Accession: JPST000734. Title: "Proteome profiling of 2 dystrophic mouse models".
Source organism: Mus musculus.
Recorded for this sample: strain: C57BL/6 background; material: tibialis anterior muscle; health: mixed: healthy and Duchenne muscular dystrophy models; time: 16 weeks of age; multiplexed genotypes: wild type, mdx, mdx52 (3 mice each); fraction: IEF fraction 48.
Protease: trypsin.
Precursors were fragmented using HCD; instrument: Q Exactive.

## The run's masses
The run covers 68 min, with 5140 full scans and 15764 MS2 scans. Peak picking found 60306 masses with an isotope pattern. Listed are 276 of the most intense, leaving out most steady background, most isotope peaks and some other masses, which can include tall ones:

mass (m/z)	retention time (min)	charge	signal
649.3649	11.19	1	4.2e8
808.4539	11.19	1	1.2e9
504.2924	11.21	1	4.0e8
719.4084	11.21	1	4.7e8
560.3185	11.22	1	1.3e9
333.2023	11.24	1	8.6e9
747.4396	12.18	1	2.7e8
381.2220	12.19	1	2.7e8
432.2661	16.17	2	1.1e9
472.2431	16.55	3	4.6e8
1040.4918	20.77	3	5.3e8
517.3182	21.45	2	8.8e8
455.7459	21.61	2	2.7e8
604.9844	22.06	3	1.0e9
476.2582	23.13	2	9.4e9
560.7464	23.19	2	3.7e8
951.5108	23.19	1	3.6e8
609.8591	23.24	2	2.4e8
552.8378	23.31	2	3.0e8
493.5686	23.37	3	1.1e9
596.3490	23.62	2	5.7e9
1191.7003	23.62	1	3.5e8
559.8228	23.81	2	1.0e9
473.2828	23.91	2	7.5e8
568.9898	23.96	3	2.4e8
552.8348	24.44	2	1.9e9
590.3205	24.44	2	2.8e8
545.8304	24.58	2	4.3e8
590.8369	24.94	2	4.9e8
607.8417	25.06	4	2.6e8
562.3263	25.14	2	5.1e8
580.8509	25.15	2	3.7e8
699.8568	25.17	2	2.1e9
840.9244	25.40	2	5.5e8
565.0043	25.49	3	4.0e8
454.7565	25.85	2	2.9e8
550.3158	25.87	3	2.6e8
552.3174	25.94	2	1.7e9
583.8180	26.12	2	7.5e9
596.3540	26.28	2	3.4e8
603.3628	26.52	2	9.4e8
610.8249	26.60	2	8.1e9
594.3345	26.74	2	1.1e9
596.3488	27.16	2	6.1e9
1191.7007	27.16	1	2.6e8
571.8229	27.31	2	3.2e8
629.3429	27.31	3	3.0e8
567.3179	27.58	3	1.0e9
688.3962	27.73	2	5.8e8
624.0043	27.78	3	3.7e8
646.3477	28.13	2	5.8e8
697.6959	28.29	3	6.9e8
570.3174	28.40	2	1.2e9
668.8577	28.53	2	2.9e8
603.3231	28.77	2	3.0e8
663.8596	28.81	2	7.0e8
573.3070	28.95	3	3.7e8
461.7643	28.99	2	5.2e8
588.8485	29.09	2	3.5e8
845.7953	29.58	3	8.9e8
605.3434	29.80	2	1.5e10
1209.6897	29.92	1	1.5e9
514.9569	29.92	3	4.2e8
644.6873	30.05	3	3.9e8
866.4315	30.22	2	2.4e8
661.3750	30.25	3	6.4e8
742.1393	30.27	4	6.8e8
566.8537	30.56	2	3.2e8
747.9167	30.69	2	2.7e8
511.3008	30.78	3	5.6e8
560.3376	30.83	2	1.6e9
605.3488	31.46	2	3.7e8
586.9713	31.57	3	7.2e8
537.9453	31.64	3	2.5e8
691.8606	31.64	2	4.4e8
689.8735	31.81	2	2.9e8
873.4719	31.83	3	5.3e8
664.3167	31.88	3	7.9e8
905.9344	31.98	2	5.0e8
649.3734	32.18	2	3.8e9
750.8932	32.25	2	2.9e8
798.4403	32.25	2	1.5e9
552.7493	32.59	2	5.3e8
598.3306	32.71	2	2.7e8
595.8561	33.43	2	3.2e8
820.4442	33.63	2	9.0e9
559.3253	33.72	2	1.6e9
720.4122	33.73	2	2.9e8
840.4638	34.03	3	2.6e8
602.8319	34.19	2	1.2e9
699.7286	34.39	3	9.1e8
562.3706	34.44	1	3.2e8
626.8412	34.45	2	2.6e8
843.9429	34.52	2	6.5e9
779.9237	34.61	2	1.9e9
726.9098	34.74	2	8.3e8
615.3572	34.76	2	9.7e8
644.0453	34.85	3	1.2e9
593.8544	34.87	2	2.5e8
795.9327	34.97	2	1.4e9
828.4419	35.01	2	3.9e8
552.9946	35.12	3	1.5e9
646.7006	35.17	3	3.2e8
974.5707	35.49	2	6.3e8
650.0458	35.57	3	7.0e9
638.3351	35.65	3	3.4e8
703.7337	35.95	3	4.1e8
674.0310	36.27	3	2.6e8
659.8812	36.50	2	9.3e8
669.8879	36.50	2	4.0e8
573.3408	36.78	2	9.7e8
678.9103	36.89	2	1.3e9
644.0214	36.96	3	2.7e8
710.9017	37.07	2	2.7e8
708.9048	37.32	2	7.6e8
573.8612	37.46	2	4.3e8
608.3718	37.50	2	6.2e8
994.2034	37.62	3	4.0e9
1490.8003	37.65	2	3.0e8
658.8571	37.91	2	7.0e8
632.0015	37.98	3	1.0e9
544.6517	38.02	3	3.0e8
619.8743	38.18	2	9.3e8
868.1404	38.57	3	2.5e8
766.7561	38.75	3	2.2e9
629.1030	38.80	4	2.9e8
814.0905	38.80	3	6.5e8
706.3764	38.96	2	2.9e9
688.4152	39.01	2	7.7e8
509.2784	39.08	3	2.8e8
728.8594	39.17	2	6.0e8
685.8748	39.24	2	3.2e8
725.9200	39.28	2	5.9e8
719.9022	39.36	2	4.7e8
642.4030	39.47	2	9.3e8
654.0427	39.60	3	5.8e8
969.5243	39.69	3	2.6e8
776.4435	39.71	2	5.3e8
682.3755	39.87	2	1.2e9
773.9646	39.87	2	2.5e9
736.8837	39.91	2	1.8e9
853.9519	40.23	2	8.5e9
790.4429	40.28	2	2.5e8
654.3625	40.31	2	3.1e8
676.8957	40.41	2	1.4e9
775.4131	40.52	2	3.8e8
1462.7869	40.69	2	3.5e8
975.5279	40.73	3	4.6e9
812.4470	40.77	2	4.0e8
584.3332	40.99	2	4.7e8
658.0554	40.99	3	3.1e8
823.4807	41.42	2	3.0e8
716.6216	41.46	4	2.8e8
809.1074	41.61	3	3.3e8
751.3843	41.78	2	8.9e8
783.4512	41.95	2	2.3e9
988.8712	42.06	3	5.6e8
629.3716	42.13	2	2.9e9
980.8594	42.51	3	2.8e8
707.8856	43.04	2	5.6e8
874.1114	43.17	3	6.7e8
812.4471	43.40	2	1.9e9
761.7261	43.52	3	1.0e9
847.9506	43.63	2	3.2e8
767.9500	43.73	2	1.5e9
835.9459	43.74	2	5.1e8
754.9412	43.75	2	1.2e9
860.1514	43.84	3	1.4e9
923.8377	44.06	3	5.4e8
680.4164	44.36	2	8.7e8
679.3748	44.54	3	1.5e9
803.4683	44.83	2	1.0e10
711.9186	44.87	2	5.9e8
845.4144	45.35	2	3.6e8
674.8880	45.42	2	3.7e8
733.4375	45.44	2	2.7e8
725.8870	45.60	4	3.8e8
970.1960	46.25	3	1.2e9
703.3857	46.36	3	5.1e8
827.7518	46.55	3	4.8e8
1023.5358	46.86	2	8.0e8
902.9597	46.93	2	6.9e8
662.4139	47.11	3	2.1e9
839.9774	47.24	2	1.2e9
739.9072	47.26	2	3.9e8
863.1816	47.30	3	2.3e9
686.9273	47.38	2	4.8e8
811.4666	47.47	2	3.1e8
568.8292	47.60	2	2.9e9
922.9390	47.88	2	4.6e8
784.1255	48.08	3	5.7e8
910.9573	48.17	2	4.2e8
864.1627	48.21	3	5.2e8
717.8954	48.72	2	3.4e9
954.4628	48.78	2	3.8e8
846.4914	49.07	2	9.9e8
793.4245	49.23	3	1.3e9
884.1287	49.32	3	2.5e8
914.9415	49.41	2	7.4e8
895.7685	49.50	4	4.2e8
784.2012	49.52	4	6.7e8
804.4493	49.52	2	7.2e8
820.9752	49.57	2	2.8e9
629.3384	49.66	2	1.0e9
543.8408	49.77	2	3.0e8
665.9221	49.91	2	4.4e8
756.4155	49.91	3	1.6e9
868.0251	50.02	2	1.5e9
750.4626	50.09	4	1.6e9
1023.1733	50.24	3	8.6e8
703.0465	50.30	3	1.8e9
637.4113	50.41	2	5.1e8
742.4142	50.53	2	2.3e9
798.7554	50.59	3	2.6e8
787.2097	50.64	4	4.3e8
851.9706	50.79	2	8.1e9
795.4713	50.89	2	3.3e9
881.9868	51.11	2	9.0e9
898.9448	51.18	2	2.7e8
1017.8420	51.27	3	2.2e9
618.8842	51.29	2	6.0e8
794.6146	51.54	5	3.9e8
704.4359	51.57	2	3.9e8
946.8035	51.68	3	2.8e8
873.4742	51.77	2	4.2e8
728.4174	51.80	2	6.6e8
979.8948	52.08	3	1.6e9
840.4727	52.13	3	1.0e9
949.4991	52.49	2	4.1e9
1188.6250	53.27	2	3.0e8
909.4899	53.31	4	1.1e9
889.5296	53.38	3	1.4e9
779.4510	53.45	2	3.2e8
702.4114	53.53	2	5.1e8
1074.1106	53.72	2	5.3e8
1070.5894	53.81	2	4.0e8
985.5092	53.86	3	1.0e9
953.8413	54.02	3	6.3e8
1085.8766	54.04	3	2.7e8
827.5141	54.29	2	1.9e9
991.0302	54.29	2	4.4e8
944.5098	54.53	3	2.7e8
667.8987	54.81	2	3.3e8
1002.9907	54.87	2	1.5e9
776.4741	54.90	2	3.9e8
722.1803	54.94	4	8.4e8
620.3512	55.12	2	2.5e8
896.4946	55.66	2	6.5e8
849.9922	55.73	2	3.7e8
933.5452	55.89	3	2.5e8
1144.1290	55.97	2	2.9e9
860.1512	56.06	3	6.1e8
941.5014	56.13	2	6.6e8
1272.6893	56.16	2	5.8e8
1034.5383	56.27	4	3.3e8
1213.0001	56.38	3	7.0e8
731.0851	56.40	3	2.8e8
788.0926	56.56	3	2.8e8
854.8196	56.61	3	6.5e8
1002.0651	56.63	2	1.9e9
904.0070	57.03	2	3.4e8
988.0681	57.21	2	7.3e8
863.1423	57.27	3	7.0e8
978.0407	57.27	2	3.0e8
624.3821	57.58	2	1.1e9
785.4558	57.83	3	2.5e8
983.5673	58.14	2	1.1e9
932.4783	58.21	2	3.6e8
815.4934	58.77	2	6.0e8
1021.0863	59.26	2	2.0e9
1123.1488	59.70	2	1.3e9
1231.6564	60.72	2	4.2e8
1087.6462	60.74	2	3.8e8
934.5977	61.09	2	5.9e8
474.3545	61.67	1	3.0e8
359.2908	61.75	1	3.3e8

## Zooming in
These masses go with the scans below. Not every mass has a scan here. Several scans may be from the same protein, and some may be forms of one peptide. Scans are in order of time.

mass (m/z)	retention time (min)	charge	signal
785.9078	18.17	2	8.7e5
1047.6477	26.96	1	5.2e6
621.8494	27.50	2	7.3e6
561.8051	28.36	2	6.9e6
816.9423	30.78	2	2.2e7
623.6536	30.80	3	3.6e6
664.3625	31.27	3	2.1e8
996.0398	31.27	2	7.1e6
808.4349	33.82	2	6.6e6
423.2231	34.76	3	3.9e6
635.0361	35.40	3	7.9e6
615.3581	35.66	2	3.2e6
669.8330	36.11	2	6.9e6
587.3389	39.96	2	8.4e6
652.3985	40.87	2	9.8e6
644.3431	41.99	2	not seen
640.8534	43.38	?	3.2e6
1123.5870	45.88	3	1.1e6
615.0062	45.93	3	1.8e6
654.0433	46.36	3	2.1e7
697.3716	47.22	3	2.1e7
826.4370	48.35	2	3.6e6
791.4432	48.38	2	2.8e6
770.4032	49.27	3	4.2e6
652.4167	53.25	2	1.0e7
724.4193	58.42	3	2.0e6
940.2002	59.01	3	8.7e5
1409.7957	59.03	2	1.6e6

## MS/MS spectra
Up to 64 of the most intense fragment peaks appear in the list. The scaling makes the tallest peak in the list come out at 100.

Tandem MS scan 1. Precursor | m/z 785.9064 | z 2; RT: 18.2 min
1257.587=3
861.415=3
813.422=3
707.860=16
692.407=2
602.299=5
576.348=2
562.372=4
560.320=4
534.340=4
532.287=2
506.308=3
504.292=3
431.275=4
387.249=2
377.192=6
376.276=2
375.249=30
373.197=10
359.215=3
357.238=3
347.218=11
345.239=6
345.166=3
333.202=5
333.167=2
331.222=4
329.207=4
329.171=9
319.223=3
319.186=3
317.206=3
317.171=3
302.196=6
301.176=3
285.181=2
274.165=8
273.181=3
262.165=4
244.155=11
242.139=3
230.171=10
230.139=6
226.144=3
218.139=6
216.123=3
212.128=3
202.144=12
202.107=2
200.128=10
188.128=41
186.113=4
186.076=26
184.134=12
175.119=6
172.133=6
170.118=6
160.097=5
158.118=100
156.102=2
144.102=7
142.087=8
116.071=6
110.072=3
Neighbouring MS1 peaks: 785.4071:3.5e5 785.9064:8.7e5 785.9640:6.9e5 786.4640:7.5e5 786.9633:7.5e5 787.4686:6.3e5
Ion assignments: no assignments
Shortlist: none found

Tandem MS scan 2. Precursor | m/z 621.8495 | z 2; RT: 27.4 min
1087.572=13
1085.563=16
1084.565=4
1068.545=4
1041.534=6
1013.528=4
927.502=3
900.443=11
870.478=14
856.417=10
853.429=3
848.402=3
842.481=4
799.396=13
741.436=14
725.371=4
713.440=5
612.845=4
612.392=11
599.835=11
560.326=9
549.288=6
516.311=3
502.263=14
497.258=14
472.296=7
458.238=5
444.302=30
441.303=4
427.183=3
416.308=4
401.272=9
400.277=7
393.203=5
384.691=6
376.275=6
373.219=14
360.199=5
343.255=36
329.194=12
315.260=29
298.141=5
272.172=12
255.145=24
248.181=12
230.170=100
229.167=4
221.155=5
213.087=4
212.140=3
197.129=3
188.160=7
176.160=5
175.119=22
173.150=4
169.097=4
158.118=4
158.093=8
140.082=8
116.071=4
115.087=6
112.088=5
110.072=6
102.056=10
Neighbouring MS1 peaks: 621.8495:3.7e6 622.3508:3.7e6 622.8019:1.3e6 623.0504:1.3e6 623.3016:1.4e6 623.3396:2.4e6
Ion assignments:
whole tag	230.170
b1	343.255
b2	444.302
a1	315.260
y2-NH3	255.145
y1	175.119
b5	741.436
y3	373.219
b6	870.478
y4	502.263
y7	799.396
y2	272.172
y8	900.443
b4	612.392
E immonium	102.056
y1-NH3	158.093
int(PAE)	298.141
R-NH3 immonium	112.088
a5	713.440
precursor-H2O++	612.845
a2	416.308
a6	842.481
int(PAEE)	427.183
Shortlist:
* [TMT6plex]-ITPAEETPR	99%

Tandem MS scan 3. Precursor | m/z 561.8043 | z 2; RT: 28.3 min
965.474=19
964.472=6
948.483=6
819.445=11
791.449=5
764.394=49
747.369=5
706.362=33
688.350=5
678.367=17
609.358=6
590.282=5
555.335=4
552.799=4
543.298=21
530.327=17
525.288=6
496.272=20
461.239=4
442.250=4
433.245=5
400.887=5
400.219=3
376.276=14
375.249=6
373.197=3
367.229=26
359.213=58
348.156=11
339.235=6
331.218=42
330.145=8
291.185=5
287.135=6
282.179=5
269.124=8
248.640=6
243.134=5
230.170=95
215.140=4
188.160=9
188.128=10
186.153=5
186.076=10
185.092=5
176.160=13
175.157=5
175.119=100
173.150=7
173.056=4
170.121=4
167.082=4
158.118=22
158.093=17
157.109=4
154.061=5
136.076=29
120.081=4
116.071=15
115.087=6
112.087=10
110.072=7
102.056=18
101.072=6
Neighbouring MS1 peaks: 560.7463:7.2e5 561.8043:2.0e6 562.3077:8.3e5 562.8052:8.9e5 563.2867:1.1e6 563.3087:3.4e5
Ion assignments:
y1	175.119
whole tag	230.170
b1	359.213
y6	764.394
a1	331.218
b4	706.362
Y immonium	136.076
b3	543.298
E immonium	102.056
a4	678.367
y1-NH3	158.093
b5	819.445
int(PSY)	348.156
R-NH3 immonium	112.087
int(PSY-H2O)	330.145
b3-H2O	525.288
b6	948.483
y2-NH3	287.135
a5	791.449
b4-H2O	688.350
y6-NH3	747.369
int(LE)	243.134
int(PS)	185.092
int(PSYLE)	590.282
int(PS-H2O)	167.082
int(LE-CO)	215.140
int(PSYL)	461.239
y1-H2O	157.109
precursor-H2O++	552.799
y3-NH3	400.219
Shortlist:
* [TMT6plex]-EPSYLER	98%

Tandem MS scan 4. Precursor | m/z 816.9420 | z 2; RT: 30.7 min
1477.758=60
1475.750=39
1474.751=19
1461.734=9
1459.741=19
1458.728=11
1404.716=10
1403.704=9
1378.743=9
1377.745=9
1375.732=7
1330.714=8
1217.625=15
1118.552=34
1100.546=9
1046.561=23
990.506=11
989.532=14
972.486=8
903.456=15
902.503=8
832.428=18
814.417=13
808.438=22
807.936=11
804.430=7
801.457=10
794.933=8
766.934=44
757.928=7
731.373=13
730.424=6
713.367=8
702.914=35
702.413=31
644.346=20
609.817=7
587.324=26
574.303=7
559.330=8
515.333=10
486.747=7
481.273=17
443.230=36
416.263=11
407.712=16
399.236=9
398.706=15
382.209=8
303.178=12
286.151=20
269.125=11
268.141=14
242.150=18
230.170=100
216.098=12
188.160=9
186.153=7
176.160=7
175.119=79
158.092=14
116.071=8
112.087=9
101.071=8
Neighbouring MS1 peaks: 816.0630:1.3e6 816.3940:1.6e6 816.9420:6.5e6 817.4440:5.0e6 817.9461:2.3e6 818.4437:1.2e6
Ion assignments:
whole tag	230.170
y1	175.119
b6-H2O++	443.230
b8	1118.552
b2	587.324
y10	1046.561
precursor-NH3++	808.438
y2-NH3	286.151
b3	644.346
b5	832.428
int(LQ)	242.150
b9	1217.625
b6	903.456
y9	989.532
y1-NH3	158.092
b4	731.373
b5-H2O	814.417
y2	303.178
int(SQ)	216.098
y3	416.263
b7	990.506
precursor-H2O++	807.936
y4	515.333
y7	801.457
y3-NH3	399.236
b8-H2O	1100.546
R-NH3 immonium	112.087
b7-H2O	972.486
b4-H2O	713.367
Q immonium	101.071
b10	1330.714
y8	902.503
a2	559.330
b7-H2O++	486.747
a5	804.430
y6	730.424
Shortlist:
* [TMT6plex]-EK[Succinyl]GSTASQVLQR	90%

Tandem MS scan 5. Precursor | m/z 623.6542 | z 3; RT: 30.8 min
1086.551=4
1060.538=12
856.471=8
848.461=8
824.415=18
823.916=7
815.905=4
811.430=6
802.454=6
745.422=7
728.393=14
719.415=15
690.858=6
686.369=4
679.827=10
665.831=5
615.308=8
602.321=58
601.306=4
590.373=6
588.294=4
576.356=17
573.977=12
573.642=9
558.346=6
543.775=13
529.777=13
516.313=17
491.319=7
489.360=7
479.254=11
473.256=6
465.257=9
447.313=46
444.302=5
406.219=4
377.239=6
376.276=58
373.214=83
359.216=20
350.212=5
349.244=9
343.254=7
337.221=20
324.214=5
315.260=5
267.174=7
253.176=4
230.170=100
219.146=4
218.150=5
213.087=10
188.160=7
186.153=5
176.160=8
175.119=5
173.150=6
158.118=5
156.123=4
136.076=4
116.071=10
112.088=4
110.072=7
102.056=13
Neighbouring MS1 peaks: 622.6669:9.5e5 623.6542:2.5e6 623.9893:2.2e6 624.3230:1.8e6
Ion assignments:
whole tag	230.170
b4++	373.214
y1	376.276
precursor-CH4SO+++	602.321
y2	447.313
y3	576.356
b2-NH3	516.313
y4	719.415
b4-NH3	728.393
E immonium	102.056
y7-CH4SO	1060.538
a1	349.244
y5	848.461
b2++	267.174
b4	745.422
b1	377.239
y3-H2O	558.346
R-NH3 immonium	112.088
Shortlist:
* [TMT6plex]-FRPDM[Oxidation]EEE[Methyl]EAK[TMT6plex]	85%
* something else	15%

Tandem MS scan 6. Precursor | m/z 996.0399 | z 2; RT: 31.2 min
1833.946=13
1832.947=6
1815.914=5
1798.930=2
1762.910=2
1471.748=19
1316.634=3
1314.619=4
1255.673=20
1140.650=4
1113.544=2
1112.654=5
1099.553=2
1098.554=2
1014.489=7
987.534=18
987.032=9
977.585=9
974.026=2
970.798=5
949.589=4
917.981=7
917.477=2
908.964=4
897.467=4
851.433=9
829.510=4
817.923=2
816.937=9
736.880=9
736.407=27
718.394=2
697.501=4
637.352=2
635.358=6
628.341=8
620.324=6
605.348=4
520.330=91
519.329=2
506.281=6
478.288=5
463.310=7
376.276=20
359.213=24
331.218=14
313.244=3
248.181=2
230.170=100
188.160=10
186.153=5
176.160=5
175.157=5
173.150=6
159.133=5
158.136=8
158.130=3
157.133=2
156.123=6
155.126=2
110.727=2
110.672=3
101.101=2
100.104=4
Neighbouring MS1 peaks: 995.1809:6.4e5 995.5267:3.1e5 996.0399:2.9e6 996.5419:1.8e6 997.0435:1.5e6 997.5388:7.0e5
Ion assignments:
whole tag	230.170
y3	520.330
y5	736.407
b1	359.213
b6	1255.673
y1	376.276
b8	1471.748
precursor-NH3++	987.534
a1	331.218
b4	977.585
y10++	816.937
y6	851.433
precursor-H2O++	987.032
b6++	628.341
y7	1014.489
y2	463.310
b2	506.281
b3	620.324
y4	635.358
a5	1112.654
a2	478.288
a4	949.589
b5	1140.650
y5-H2O	718.394
Shortlist:
* [TMT6plex]-EFNK[TMT6plex]YDTDGSK[TMT6plex]	99%

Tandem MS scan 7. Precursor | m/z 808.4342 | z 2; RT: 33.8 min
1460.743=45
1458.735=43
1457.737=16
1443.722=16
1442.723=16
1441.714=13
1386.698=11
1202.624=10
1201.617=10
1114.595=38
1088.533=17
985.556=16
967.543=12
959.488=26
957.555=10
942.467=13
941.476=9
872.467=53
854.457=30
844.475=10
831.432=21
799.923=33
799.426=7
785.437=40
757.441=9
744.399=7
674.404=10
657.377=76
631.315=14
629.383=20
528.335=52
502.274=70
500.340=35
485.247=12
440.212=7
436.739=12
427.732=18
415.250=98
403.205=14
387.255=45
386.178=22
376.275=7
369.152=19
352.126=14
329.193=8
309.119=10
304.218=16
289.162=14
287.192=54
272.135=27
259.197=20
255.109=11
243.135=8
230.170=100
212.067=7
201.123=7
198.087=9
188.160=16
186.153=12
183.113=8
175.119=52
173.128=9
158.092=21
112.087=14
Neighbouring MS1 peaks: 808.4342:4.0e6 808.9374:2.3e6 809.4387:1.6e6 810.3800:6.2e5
Ion assignments:
whole tag	230.170
b2	415.250
b4	657.377
y4	502.274
b1	287.192
b6	872.467
y1	175.119
b3	528.335
a2	387.255
b5	785.437
b8	1114.595
a3	500.340
precursor-NH3++	799.923
b6-H2O	854.457
y2-NH3	272.135
y8	959.488
y3-NH3	386.178
y1-NH3	158.092
y7	831.432
a1	259.197
a4	629.383
y9	1088.533
b7	985.556
y2	289.162
R-NH3 immonium	112.087
y3	403.205
y5	631.315
y8-NH3	942.467
y4-NH3	485.247
b7-H2O	967.543
y10 isotope	1202.624
a6	844.475
a7	957.555
y10	1201.617
y8-H2O	941.476
a5	757.441
int(SI-CO)	173.128
int(LE)	243.135
int(SI-H2O)	183.113
int(SI)	201.123
precursor-H2O++	799.426
y6	744.399
Shortlist:
* [TMT6plex]-GQLEQSIEVNNR	99%

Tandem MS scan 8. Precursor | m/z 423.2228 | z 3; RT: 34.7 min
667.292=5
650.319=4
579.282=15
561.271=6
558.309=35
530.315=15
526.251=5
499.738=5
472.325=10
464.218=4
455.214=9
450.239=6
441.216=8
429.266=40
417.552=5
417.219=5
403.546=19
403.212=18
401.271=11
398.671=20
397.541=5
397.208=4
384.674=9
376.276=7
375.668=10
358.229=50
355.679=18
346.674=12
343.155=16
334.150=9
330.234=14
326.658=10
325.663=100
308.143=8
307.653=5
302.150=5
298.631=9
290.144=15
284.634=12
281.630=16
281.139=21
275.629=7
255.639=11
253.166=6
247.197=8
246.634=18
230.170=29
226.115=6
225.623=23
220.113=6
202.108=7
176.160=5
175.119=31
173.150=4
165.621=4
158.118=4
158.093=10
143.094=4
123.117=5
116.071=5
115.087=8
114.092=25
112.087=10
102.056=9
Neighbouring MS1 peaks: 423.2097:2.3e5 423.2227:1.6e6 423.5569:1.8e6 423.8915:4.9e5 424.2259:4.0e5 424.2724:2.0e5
Ion assignments:
b1	358.229
b2	429.266
b3	558.309
y1	175.119
whole tag	230.170
y6++	355.679
a3	530.315
a1	330.234
y6-H2O++	346.674
a2	401.271
R-NH3 immonium	112.087
y4	472.325
y1-NH3	158.093
E immonium	102.056
precursor-H2O+++ isotope	417.552
precursor-H2O+++	417.219
Shortlist:
* [TMT6plex]-QAEAELALR with a calcium ion in place of two protons (+37.947 Da); the site is not settled	90%

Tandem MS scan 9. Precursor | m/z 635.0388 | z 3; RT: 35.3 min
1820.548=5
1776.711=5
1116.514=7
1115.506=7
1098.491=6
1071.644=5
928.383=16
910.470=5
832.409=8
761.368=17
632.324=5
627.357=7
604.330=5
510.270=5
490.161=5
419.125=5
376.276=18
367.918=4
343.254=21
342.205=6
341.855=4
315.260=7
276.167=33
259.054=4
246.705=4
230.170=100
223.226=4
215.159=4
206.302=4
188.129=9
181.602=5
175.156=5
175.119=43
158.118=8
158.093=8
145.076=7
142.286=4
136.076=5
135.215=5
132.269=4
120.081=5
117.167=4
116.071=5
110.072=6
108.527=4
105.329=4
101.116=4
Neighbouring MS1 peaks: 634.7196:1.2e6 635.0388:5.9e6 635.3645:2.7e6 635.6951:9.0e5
Ion assignments: no assignments
Shortlist: no reliable match

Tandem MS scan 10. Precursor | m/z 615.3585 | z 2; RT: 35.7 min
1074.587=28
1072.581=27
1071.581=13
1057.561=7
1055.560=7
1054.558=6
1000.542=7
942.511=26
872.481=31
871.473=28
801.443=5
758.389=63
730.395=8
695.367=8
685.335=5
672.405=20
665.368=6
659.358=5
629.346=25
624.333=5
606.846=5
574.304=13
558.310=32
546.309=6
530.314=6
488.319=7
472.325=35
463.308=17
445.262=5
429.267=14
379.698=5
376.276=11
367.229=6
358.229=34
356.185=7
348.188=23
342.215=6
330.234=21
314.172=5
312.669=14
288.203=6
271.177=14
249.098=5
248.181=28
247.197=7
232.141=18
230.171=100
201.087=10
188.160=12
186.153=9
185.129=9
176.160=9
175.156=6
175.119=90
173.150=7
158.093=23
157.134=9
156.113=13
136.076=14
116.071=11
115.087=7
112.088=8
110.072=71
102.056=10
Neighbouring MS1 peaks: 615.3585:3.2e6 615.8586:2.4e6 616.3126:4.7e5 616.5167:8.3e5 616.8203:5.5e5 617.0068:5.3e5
Relative to scan 8, the neutral mass is about 37.94 Da lighter. Shared peaks include that scan's b1, b2, b3, y1 and y4.
Ion assignments:
whole tag	230.171
y1	175.119
b5	758.389
y4	472.325
b1	358.229
b3	558.310
y8	872.481
b6	871.473
b7	942.511
b4	629.346
y1-NH3	158.093
a1	330.234
y6	672.405
y2-NH3	271.177
b2	429.267
E immonium	102.056
int(AE)	201.087
int(LA)	185.129
int(LA-CO)	157.134
a5	730.395
R-NH3 immonium	112.088
a3	530.314
y2	288.203
y3-NH3	342.215
y7	801.443
int(AEL)	314.172
precursor-NH3++	606.846
Shortlist:
* [TMT6plex]-QAEAELALR	99%

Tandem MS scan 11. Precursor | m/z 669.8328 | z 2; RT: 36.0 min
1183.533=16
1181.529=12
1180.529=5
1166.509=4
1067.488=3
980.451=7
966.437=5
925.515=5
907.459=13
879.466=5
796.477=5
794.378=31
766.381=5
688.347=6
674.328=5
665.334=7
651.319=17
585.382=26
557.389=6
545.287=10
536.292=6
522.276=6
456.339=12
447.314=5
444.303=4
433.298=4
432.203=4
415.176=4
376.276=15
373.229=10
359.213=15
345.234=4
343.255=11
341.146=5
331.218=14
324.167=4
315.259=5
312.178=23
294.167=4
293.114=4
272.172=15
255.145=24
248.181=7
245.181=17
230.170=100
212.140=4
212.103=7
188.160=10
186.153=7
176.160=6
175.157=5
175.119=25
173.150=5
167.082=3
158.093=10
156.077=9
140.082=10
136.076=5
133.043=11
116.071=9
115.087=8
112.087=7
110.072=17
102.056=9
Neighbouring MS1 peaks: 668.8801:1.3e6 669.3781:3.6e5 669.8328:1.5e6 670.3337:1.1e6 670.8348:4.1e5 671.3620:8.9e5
Ion assignments:
whole tag	230.170
b4	794.378
y1	175.119
y2-NH3	255.145
b3	651.319
y2	272.172
b1	359.213
a1	331.218
b5	907.459
C(cam) immonium	133.043
y1-NH3	158.093
y4	545.287
E immonium	102.056
y7	980.451
R-NH3 immonium	112.087
y5	688.347
b2	522.276
Y immonium	136.076
a4	766.381
a5	879.466
y3-NH3	415.176
y3	432.203
b6	1067.488
Shortlist:
* [TMT6plex]-EYEE[Methyl]LC[Carbamidomethyl]PR	45%
* [TMT6plex]-EYE[Methyl]ELC[Carbamidomethyl]PR	30%
* [TMT6plex]-E[Methyl]YEELC[Carbamidomethyl]PR	15%

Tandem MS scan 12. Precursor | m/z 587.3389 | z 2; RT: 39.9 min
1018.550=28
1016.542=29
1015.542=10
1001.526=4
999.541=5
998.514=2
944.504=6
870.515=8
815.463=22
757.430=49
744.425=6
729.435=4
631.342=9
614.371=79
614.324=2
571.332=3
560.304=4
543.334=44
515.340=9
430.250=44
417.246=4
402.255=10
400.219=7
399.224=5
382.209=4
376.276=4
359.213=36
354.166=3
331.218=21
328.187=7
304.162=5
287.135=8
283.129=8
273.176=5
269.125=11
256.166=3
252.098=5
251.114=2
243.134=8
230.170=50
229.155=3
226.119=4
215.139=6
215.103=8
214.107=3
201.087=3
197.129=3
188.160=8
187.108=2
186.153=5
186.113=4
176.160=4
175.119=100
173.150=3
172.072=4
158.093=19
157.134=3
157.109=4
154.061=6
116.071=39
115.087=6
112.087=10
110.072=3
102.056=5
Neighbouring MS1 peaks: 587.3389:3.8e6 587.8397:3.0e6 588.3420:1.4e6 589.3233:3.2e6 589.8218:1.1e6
Ion assignments:
y1	175.119
b4	614.371
whole tag	230.170
b5	757.430
b3	543.334
b2	430.250
b1	359.213
y7	815.463
a1	331.218
y1-NH3	158.093
a2	402.255
R-NH3 immonium	112.087
a3	515.340
y5	631.342
int(AE[Methyl])	215.103
y2-NH3	287.135
int(LE)	243.134
b6	870.515
y3-NH3	400.219
int(IAE[Methyl])	328.187
y6	744.425
int(LE-CO)	215.139
E immonium	102.056
y2	304.162
int(AIAE[Methyl])	399.224
y1-H2O	157.109
a5	729.435
y4	560.304
y3	417.246
int(AIA)	256.166
int(AE[Methyl]-CO)	187.108
Shortlist:
* [TMT6plex]-EAIAE[Methyl]LER	90%

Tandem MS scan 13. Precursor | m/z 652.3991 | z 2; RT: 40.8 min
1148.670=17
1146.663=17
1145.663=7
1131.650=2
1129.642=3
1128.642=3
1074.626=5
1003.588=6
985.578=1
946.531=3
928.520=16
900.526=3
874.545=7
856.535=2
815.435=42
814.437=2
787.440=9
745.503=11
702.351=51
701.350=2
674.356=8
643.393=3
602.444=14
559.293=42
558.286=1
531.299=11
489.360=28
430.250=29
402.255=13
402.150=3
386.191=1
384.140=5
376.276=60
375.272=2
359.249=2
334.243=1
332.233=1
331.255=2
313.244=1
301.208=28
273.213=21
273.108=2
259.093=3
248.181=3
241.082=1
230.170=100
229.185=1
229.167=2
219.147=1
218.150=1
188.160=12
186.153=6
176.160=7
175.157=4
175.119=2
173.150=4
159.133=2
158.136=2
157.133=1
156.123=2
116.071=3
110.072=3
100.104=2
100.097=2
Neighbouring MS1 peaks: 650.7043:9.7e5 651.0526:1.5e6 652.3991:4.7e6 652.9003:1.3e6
Ion assignments:
whole tag	230.170
y1	376.276
b4	702.351
b5	815.435
b3	559.293
b2	430.250
b1	301.208
y2	489.360
a1	273.213
b6	928.520
y3	602.444
a2	402.255
a3	531.299
y4	745.503
a5	787.440
a4	674.356
y5	874.545
y6	1003.588
int(EEE[Methyl]-H2O)	384.140
int(EEE[Methyl])	402.150
a6	900.526
int(EE)	259.093
precursor-H2O++	643.393
y1-NH3	359.249
y5-H2O	856.535
int(EE[Methyl])	273.108
y6-H2O	985.578
int(EE[Methyl]L)	386.191
int(EE-H2O)	241.082
Shortlist:
* [TMT6plex]-AEEE[Methyl]LIK[TMT6plex]	90%

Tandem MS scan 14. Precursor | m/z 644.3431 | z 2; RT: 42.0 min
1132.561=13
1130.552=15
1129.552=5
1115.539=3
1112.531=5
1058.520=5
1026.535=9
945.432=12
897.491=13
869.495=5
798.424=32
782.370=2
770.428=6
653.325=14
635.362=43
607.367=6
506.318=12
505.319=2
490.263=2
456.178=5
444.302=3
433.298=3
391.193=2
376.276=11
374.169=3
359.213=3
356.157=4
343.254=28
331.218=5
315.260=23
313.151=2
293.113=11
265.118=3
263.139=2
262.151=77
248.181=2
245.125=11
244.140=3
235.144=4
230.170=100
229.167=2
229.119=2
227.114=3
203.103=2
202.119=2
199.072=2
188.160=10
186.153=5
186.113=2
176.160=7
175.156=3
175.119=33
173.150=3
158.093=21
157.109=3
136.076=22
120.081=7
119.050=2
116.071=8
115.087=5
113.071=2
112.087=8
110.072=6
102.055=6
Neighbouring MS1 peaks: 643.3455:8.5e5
Ion assignments:
whole tag	230.170
y2	262.151
b3	635.362
y1	175.119
b4	798.424
b1	343.254
a1	315.260
Y immonium	136.076
y1-NH3	158.093
y5	653.325
b5	897.491
y7	945.432
b2	506.318
int(YE)	293.113
y2-NH3	245.125
b6	1026.535
R-NH3 immonium	112.087
E immonium	102.055
a4	770.428
a3	607.367
int(YEY)	456.178
a5	869.495
int(YV-CO)	235.144
y1-H2O	157.109
int(YE-CO)	265.118
y2-H2O	244.140
y3-NH3	374.169
int(VE)	229.119
int(YV)	263.139
y3	391.193
y6	782.370
y4	490.263
Shortlist:
* [TMT6plex]-IYEYVESR	99%

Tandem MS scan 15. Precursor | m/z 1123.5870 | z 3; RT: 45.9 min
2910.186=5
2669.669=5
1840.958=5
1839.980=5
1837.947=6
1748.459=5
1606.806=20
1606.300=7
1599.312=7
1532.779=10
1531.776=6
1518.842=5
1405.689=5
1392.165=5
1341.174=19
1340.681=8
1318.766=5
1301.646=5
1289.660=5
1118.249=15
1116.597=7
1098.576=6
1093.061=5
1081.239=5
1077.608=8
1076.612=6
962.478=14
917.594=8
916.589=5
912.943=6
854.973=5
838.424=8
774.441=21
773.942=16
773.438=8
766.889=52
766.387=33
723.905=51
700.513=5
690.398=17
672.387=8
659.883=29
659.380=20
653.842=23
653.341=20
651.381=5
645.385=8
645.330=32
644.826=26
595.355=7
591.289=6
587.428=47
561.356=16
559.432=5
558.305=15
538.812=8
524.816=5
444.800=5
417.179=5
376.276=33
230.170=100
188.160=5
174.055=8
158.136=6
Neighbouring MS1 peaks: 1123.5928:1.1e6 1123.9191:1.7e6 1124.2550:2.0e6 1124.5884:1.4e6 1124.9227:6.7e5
Ion assignments:
whole tag	230.170
y11++ isotope	766.889
b8++	723.905
b1	587.428
y1	376.276
y11++	766.387
y9-NH3++ isotope	645.330
b7++ isotope	659.883
y9-NH3++	644.826
y9++ isotope	653.842
b7++	659.380
y9++	653.341
y4	690.398
y3	561.356
y8++	558.305
y11 isotope	1532.779
b5++	538.812
y4-H2O	672.387
b9++	773.438
b5 isotope	1077.608
b6++	595.355
y8-NH3	1098.576
y11	1531.776
b5	1076.612
a1	559.432
b2	700.513
int(PEW[Trp->Kynurenin])	417.179
b10++	854.973
b4	916.589
Shortlist:
* [TMT6plex]-K[TMT6plex]LSEC[Carbamidomethyl]LQEVYEPEW[Trp->Kynurenin]PGRDEANK[TMT6plex]	90%

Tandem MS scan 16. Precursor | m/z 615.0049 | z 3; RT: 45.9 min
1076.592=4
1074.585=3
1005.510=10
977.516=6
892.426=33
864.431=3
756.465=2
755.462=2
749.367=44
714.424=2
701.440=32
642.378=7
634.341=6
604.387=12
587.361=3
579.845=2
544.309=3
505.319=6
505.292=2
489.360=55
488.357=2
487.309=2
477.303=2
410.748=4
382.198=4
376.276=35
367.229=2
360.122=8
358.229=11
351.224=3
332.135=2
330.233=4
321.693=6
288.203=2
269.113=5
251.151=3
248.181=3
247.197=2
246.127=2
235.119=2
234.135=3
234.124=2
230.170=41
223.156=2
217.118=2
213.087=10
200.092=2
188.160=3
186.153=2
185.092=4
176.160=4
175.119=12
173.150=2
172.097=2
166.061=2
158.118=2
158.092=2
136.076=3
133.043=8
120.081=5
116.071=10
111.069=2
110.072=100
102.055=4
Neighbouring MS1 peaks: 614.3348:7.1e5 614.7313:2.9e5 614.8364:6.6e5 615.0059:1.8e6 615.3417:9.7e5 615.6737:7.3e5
Ion assignments:
H immonium	110.072
y2	489.360
b4	749.367
whole tag	230.170
y1	376.276
b5	892.426
y4	701.440
y3	604.387
b1	358.229
int(PD)	213.087
b6	1005.510
a6	977.516
b3	634.341
F immonium	120.081
int(PD-CO)	185.092
a1	330.233
y5-H2O++	410.748
E immonium	102.055
y4++	351.224
a5	864.431
int(LH)	251.151
y3-NH3	587.361
int(LH-CO)	223.156
int(HP)	235.119
a2	477.303
Shortlist:
* [TMT6plex]-QFEDE[Methyl]LHPDLK[TMT6plex]	90%

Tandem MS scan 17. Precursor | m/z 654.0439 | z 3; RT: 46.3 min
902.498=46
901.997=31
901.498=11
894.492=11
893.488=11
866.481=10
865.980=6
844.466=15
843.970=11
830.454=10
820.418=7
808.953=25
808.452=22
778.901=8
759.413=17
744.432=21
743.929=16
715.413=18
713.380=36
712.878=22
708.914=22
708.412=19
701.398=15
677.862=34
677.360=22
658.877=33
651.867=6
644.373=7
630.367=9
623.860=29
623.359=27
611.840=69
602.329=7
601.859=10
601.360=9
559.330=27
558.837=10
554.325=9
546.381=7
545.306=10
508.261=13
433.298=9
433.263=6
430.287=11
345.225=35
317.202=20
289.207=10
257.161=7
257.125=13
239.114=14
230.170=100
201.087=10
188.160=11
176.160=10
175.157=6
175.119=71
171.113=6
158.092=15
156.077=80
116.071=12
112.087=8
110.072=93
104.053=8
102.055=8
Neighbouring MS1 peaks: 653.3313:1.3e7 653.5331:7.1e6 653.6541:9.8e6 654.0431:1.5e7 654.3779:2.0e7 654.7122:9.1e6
Ion assignments:
whole tag	230.170
y1	175.119
y3	345.225
b8++	658.877
b7++ isotope	623.860
b3	559.330
b7++	623.359
b11++ isotope	808.953
b11++	808.452
b9++ isotope	708.914
b10++ isotope	744.432
b1	317.202
b9++	708.412
y7	715.413
b5	759.413
b10++	743.929
y1-NH3	158.092
b12++ isotope	844.466
y11++	701.398
b12++	843.970
b2	430.287
b6++	558.837
y9++ isotope	601.859
a1	289.207
y5	545.306
y9++	601.360
b4	630.367
E immonium	102.055
R-NH3 immonium	112.087
y6	644.373
y2-NH3	257.161
Shortlist:
* [TMT6plex]-SLEAEK[TMT6plex]EAVAEAVR	99%

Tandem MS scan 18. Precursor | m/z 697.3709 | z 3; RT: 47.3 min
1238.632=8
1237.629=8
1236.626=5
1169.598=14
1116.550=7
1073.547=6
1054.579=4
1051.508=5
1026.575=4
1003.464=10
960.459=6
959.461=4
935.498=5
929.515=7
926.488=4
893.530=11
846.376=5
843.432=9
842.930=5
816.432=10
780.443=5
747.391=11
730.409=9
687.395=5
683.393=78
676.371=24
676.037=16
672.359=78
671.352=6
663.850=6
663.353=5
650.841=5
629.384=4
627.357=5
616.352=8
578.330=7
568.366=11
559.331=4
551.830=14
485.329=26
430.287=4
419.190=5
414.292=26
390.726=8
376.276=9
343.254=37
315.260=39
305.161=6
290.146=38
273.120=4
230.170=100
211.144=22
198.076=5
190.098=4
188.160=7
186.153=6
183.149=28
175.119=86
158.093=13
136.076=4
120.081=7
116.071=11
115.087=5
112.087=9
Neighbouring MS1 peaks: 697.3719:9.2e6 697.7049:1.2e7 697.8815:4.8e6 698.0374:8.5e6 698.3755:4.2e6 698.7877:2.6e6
Ion assignments:
whole tag	230.170
y1	175.119
b5-CH4SO	683.393
y11++	672.359
a1	315.260
y2	290.146
b1	343.254
int(PI-CO)	183.149
b3	485.329
b2	414.292
precursor-CH4SO+++ isotope	676.371
int(PI)	211.144
precursor-CH4SO+++	676.037
y1-NH3	158.093
b7-CH4SO	893.530
b4-CH4SO	568.366
b5	747.391
y8-NH3	1003.464
R-NH3 immonium	112.087
y7-NH3	843.432
y9-NH3	1116.550
y5-NH3	671.352
y11-NH3++	663.850
y11-H2O++	663.353
b6-CH4SO	780.443
y3	419.190
y2-NH3	273.120
Shortlist:
* [TMT6plex]-IAAM[Oxidation]DPIIC[Carbamidomethyl]TALREDR	90%

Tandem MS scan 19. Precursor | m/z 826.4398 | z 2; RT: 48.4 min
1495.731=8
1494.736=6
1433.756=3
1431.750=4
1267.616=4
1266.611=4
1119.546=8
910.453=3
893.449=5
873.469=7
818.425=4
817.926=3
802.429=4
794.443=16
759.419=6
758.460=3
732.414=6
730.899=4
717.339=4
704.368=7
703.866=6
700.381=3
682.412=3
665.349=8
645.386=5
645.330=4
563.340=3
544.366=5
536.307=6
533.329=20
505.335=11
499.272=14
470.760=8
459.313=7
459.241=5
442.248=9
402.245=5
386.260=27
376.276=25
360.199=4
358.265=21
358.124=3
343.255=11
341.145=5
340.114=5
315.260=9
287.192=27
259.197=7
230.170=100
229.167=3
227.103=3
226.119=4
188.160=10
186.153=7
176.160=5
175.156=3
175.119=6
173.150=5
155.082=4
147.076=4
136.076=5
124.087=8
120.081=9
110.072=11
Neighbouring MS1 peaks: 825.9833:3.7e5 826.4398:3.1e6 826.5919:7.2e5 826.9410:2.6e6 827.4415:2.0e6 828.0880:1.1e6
Ion assignments:
whole tag	230.170
b1	287.192
b2	386.260
a2	358.265
b3	533.329
a3	505.335
F immonium	120.081
y9	1119.546
a1	259.197
b6	873.469
b10++ isotope	704.368
b5	759.419
b10++	703.866
y3	402.245
y7	893.449
int(PEN)	341.145
precursor-NH3++ isotope	818.425
y10 isotope	1267.616
y10	1266.611
y1	147.076
precursor-NH3++	817.926
Shortlist:
* [TMT6plex]-GVFPENFTERVQ	99%

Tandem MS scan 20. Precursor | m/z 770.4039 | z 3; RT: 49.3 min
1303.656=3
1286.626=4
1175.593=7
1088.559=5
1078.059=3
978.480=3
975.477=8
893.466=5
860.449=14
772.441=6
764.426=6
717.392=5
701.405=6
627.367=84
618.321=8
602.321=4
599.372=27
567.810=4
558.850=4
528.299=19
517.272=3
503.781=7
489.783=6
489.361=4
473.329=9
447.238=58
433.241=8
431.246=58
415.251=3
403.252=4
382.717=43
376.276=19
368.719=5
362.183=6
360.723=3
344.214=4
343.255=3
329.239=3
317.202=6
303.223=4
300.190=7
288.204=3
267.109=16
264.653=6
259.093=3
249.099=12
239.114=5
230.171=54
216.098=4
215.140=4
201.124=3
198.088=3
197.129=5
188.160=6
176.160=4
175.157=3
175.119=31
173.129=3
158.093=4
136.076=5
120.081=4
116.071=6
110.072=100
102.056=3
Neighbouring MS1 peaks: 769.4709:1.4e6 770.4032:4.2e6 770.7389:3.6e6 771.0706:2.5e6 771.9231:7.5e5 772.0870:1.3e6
Ion assignments:
H immonium	110.072
b4	627.367
b6++	447.238
b2	431.246
whole tag	230.171
b5++	382.717
y1	175.119
a4	599.372
b3	528.299
int(HE)	267.109
y7	860.449
int(HE-H2O)	249.099
y8	975.477
y5	618.321
y10	1175.593
b7++	503.781
b5	764.426
b1	317.202
int(HE-CO)	239.114
b6	893.466
y6	717.392
int(PV)	197.129
y9	1088.559
b8++	567.810
y1-NH3	158.093
y11-NH3	1286.626
int(QS)	216.098
b9-H2O++	602.321
a2	403.252
E immonium	102.056
int(SL-CO)	173.129
y11	1303.656
y4	517.272
int(DE[Methyl])	259.093
int(SL)	201.124
int(QS-H2O)	198.088
Shortlist:
* [TMT6plex]-SNPVHEIQSLDE[Methyl]VTNLDR	90%

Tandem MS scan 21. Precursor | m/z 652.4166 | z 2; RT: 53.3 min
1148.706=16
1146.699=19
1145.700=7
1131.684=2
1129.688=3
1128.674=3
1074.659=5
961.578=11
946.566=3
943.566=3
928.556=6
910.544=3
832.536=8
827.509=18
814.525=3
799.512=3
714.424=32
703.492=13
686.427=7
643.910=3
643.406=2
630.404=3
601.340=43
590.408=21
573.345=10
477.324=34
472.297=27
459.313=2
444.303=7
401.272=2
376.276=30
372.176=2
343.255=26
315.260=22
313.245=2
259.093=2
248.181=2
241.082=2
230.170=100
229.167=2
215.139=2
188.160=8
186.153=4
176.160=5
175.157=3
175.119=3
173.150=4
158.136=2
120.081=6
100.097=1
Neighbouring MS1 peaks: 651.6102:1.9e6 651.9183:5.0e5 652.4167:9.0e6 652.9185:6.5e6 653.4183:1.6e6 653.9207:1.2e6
Ion assignments: no assignments
Shortlist: none found

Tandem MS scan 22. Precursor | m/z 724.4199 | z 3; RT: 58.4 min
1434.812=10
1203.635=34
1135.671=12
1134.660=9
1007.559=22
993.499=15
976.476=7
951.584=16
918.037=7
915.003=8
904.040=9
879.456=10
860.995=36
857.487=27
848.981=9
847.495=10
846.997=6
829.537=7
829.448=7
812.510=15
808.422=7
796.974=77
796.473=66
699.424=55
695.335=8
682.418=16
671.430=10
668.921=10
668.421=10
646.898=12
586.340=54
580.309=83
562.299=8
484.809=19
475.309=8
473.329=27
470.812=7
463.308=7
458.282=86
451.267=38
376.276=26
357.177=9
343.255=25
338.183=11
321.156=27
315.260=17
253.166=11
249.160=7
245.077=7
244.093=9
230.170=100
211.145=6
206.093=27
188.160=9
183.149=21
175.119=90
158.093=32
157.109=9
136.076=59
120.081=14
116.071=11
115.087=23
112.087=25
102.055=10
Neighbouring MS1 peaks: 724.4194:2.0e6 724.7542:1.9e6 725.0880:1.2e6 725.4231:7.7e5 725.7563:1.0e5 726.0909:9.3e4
Ion assignments:
whole tag	230.170
y1	175.119
b2	458.282
y4	580.309
b12++ isotope	796.974
b12++	796.473
Y immonium	136.076
b4	699.424
b3	586.340
y3	451.267
b13++	860.995
y10	1203.635
y1-NH3	158.093
y2-NH3	321.156
y14++	857.487
b1	343.255
R-NH3 immonium	112.087
int(PI-CO)	183.149
b6++	484.809
a1	315.260
b10++	682.418
b6-NH3	951.584
b5	812.510
y8	993.499
b9++	646.898
y2	338.183
E immonium	102.055
a4	671.430
y7	879.456
y1-H2O	157.109
int(DQ)	244.093
y14-NH3++	848.981
int(DQL)	357.177
y15++	915.003
y5	695.335
y4-H2O	562.299
y8-NH3	976.476
int(DE)	245.077
y6	808.422
int(PI)	211.145
Shortlist:
* [TMT6plex]-IDQLIRPINALDELYR	99%

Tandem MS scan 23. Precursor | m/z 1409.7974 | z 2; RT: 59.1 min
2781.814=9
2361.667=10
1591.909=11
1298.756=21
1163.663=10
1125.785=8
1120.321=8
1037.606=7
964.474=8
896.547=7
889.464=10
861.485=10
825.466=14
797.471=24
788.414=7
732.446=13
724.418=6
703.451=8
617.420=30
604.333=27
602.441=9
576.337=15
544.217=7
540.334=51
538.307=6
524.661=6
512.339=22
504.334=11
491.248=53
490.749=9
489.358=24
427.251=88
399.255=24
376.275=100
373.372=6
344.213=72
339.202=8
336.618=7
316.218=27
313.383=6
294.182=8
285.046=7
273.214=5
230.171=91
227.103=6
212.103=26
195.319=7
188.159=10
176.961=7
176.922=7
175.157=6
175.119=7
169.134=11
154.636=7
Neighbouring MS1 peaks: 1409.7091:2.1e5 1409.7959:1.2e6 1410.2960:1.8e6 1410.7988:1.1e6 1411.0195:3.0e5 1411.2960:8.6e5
Ion assignments:
y1	376.275
whole tag	230.171
b2-CH4SO	427.251
b1	344.213
b2	491.248
b3-CH4SO	540.334
y3	617.420
b3	604.333
a1	316.218
int(PN)	212.103
y9	1298.756
a3	576.337
b6-CH4SO	825.466
y4	732.446
y2	504.334
y12	1591.909
b9-CH4SO	1163.663
y5	861.485
b6	889.464
int(PPV)	294.182
int(PLQ)	339.202
b5	788.414
b5-CH4SO	724.418
Shortlist:
* [TMT6plex]-NM[Oxidation]LPSTPLQPPVPNLLEDIQK[TMT6plex]	99%

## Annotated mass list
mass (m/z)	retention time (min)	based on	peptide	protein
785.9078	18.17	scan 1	not assigned	-
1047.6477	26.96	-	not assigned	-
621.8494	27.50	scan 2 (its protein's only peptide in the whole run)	[TMT6plex]-ITPAEETPR	Chlsn (rests on one peptide)
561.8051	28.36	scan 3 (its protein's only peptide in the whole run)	[TMT6plex]-EPSYLER	Wdr18 (rests on one peptide)
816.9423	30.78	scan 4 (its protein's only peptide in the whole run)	[TMT6plex]-EK[Succinyl]GSTASQVLQR	Slc25a3 (rests on one peptide)
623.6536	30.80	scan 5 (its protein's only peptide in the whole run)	[TMT6plex]-FRPDM[Oxidation]EEE[Methyl]EAK[TMT6plex]	Psmb7 (rests on one peptide)
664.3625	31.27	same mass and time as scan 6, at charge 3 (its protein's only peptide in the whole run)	[TMT6plex]-EFNK[TMT6plex]YDTDGSK[TMT6plex]	Actr3 (rests on one peptide)
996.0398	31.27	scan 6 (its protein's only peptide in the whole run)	[TMT6plex]-EFNK[TMT6plex]YDTDGSK[TMT6plex]	Actr3 (rests on one peptide)
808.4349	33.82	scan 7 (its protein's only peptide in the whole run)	[TMT6plex]-GQLEQSIEVNNR	Pde4dip (rests on one peptide)
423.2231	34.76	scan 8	[TMT6plex]-QAEAELALR, carrying a calcium ion in place of two protons (+37.947 Da) at an undetermined site	Plec
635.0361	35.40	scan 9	not assigned	-
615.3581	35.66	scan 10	[TMT6plex]-QAEAELALR	Plec
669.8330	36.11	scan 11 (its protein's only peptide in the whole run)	[TMT6plex]-EYEE[Methyl]LC[Carbamidomethyl]PR (site uncertain)	Fbn1 (rests on one peptide)
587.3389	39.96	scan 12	[TMT6plex]-EAIAE[Methyl]LER	Plec
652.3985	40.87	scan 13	[TMT6plex]-AEEE[Methyl]LIK[TMT6plex]	Bin1 (or a close relative)
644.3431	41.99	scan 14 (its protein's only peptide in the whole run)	[TMT6plex]-IYEYVESR	Prpf31 (rests on one peptide)
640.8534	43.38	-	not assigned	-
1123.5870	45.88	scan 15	[TMT6plex]-K[TMT6plex]LSEC[Carbamidomethyl]LQEVYEPEW[Trp->Kynurenin]PGRDEANK[TMT6plex]	Bin1
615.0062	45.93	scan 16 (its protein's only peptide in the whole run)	[TMT6plex]-QFEDE[Methyl]LHPDLK[TMT6plex]	Ppil1 (rests on one peptide)
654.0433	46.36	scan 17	[TMT6plex]-SLEAEK[TMT6plex]EAVAEAVR	Sars2
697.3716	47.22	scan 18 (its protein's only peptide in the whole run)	[TMT6plex]-IAAM[Oxidation]DPIIC[Carbamidomethyl]TALREDR	Pank4 (rests on one peptide)
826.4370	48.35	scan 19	[TMT6plex]-GVFPENFTERVQ	Bin1
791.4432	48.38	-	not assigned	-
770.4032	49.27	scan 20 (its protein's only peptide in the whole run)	[TMT6plex]-SNPVHEIQSLDE[Methyl]VTNLDR	Erp44 (rests on one peptide)
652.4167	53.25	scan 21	not assigned	-
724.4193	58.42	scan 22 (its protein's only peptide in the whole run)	[TMT6plex]-IDQLIRPINALDELYR	Prex1 (rests on one peptide)
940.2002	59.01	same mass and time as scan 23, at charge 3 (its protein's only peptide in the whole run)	[TMT6plex]-NM[Oxidation]LPSTPLQPPVPNLLEDIQK[TMT6plex]	Sec24a (rests on one peptide)
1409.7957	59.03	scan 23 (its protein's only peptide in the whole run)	[TMT6plex]-NM[Oxidation]LPSTPLQPPVPNLLEDIQK[TMT6plex]	Sec24a (rests on one peptide)

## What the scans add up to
- Scans 8, 10 and 12: 2 peptides of Plectin (Plec, Q9QXS1). These scans cover residues 1657-1665 and 2595-2602 of its 4691 residues.
- Scans 13, 15 and 19: 3 peptides of Myc box-dependent-interacting protein 1 (Bin1, O08539). These scans cover residues 81-102, 205-211 and 577-588 of its 588 residues. 1 of the peptides could also come from a close relative.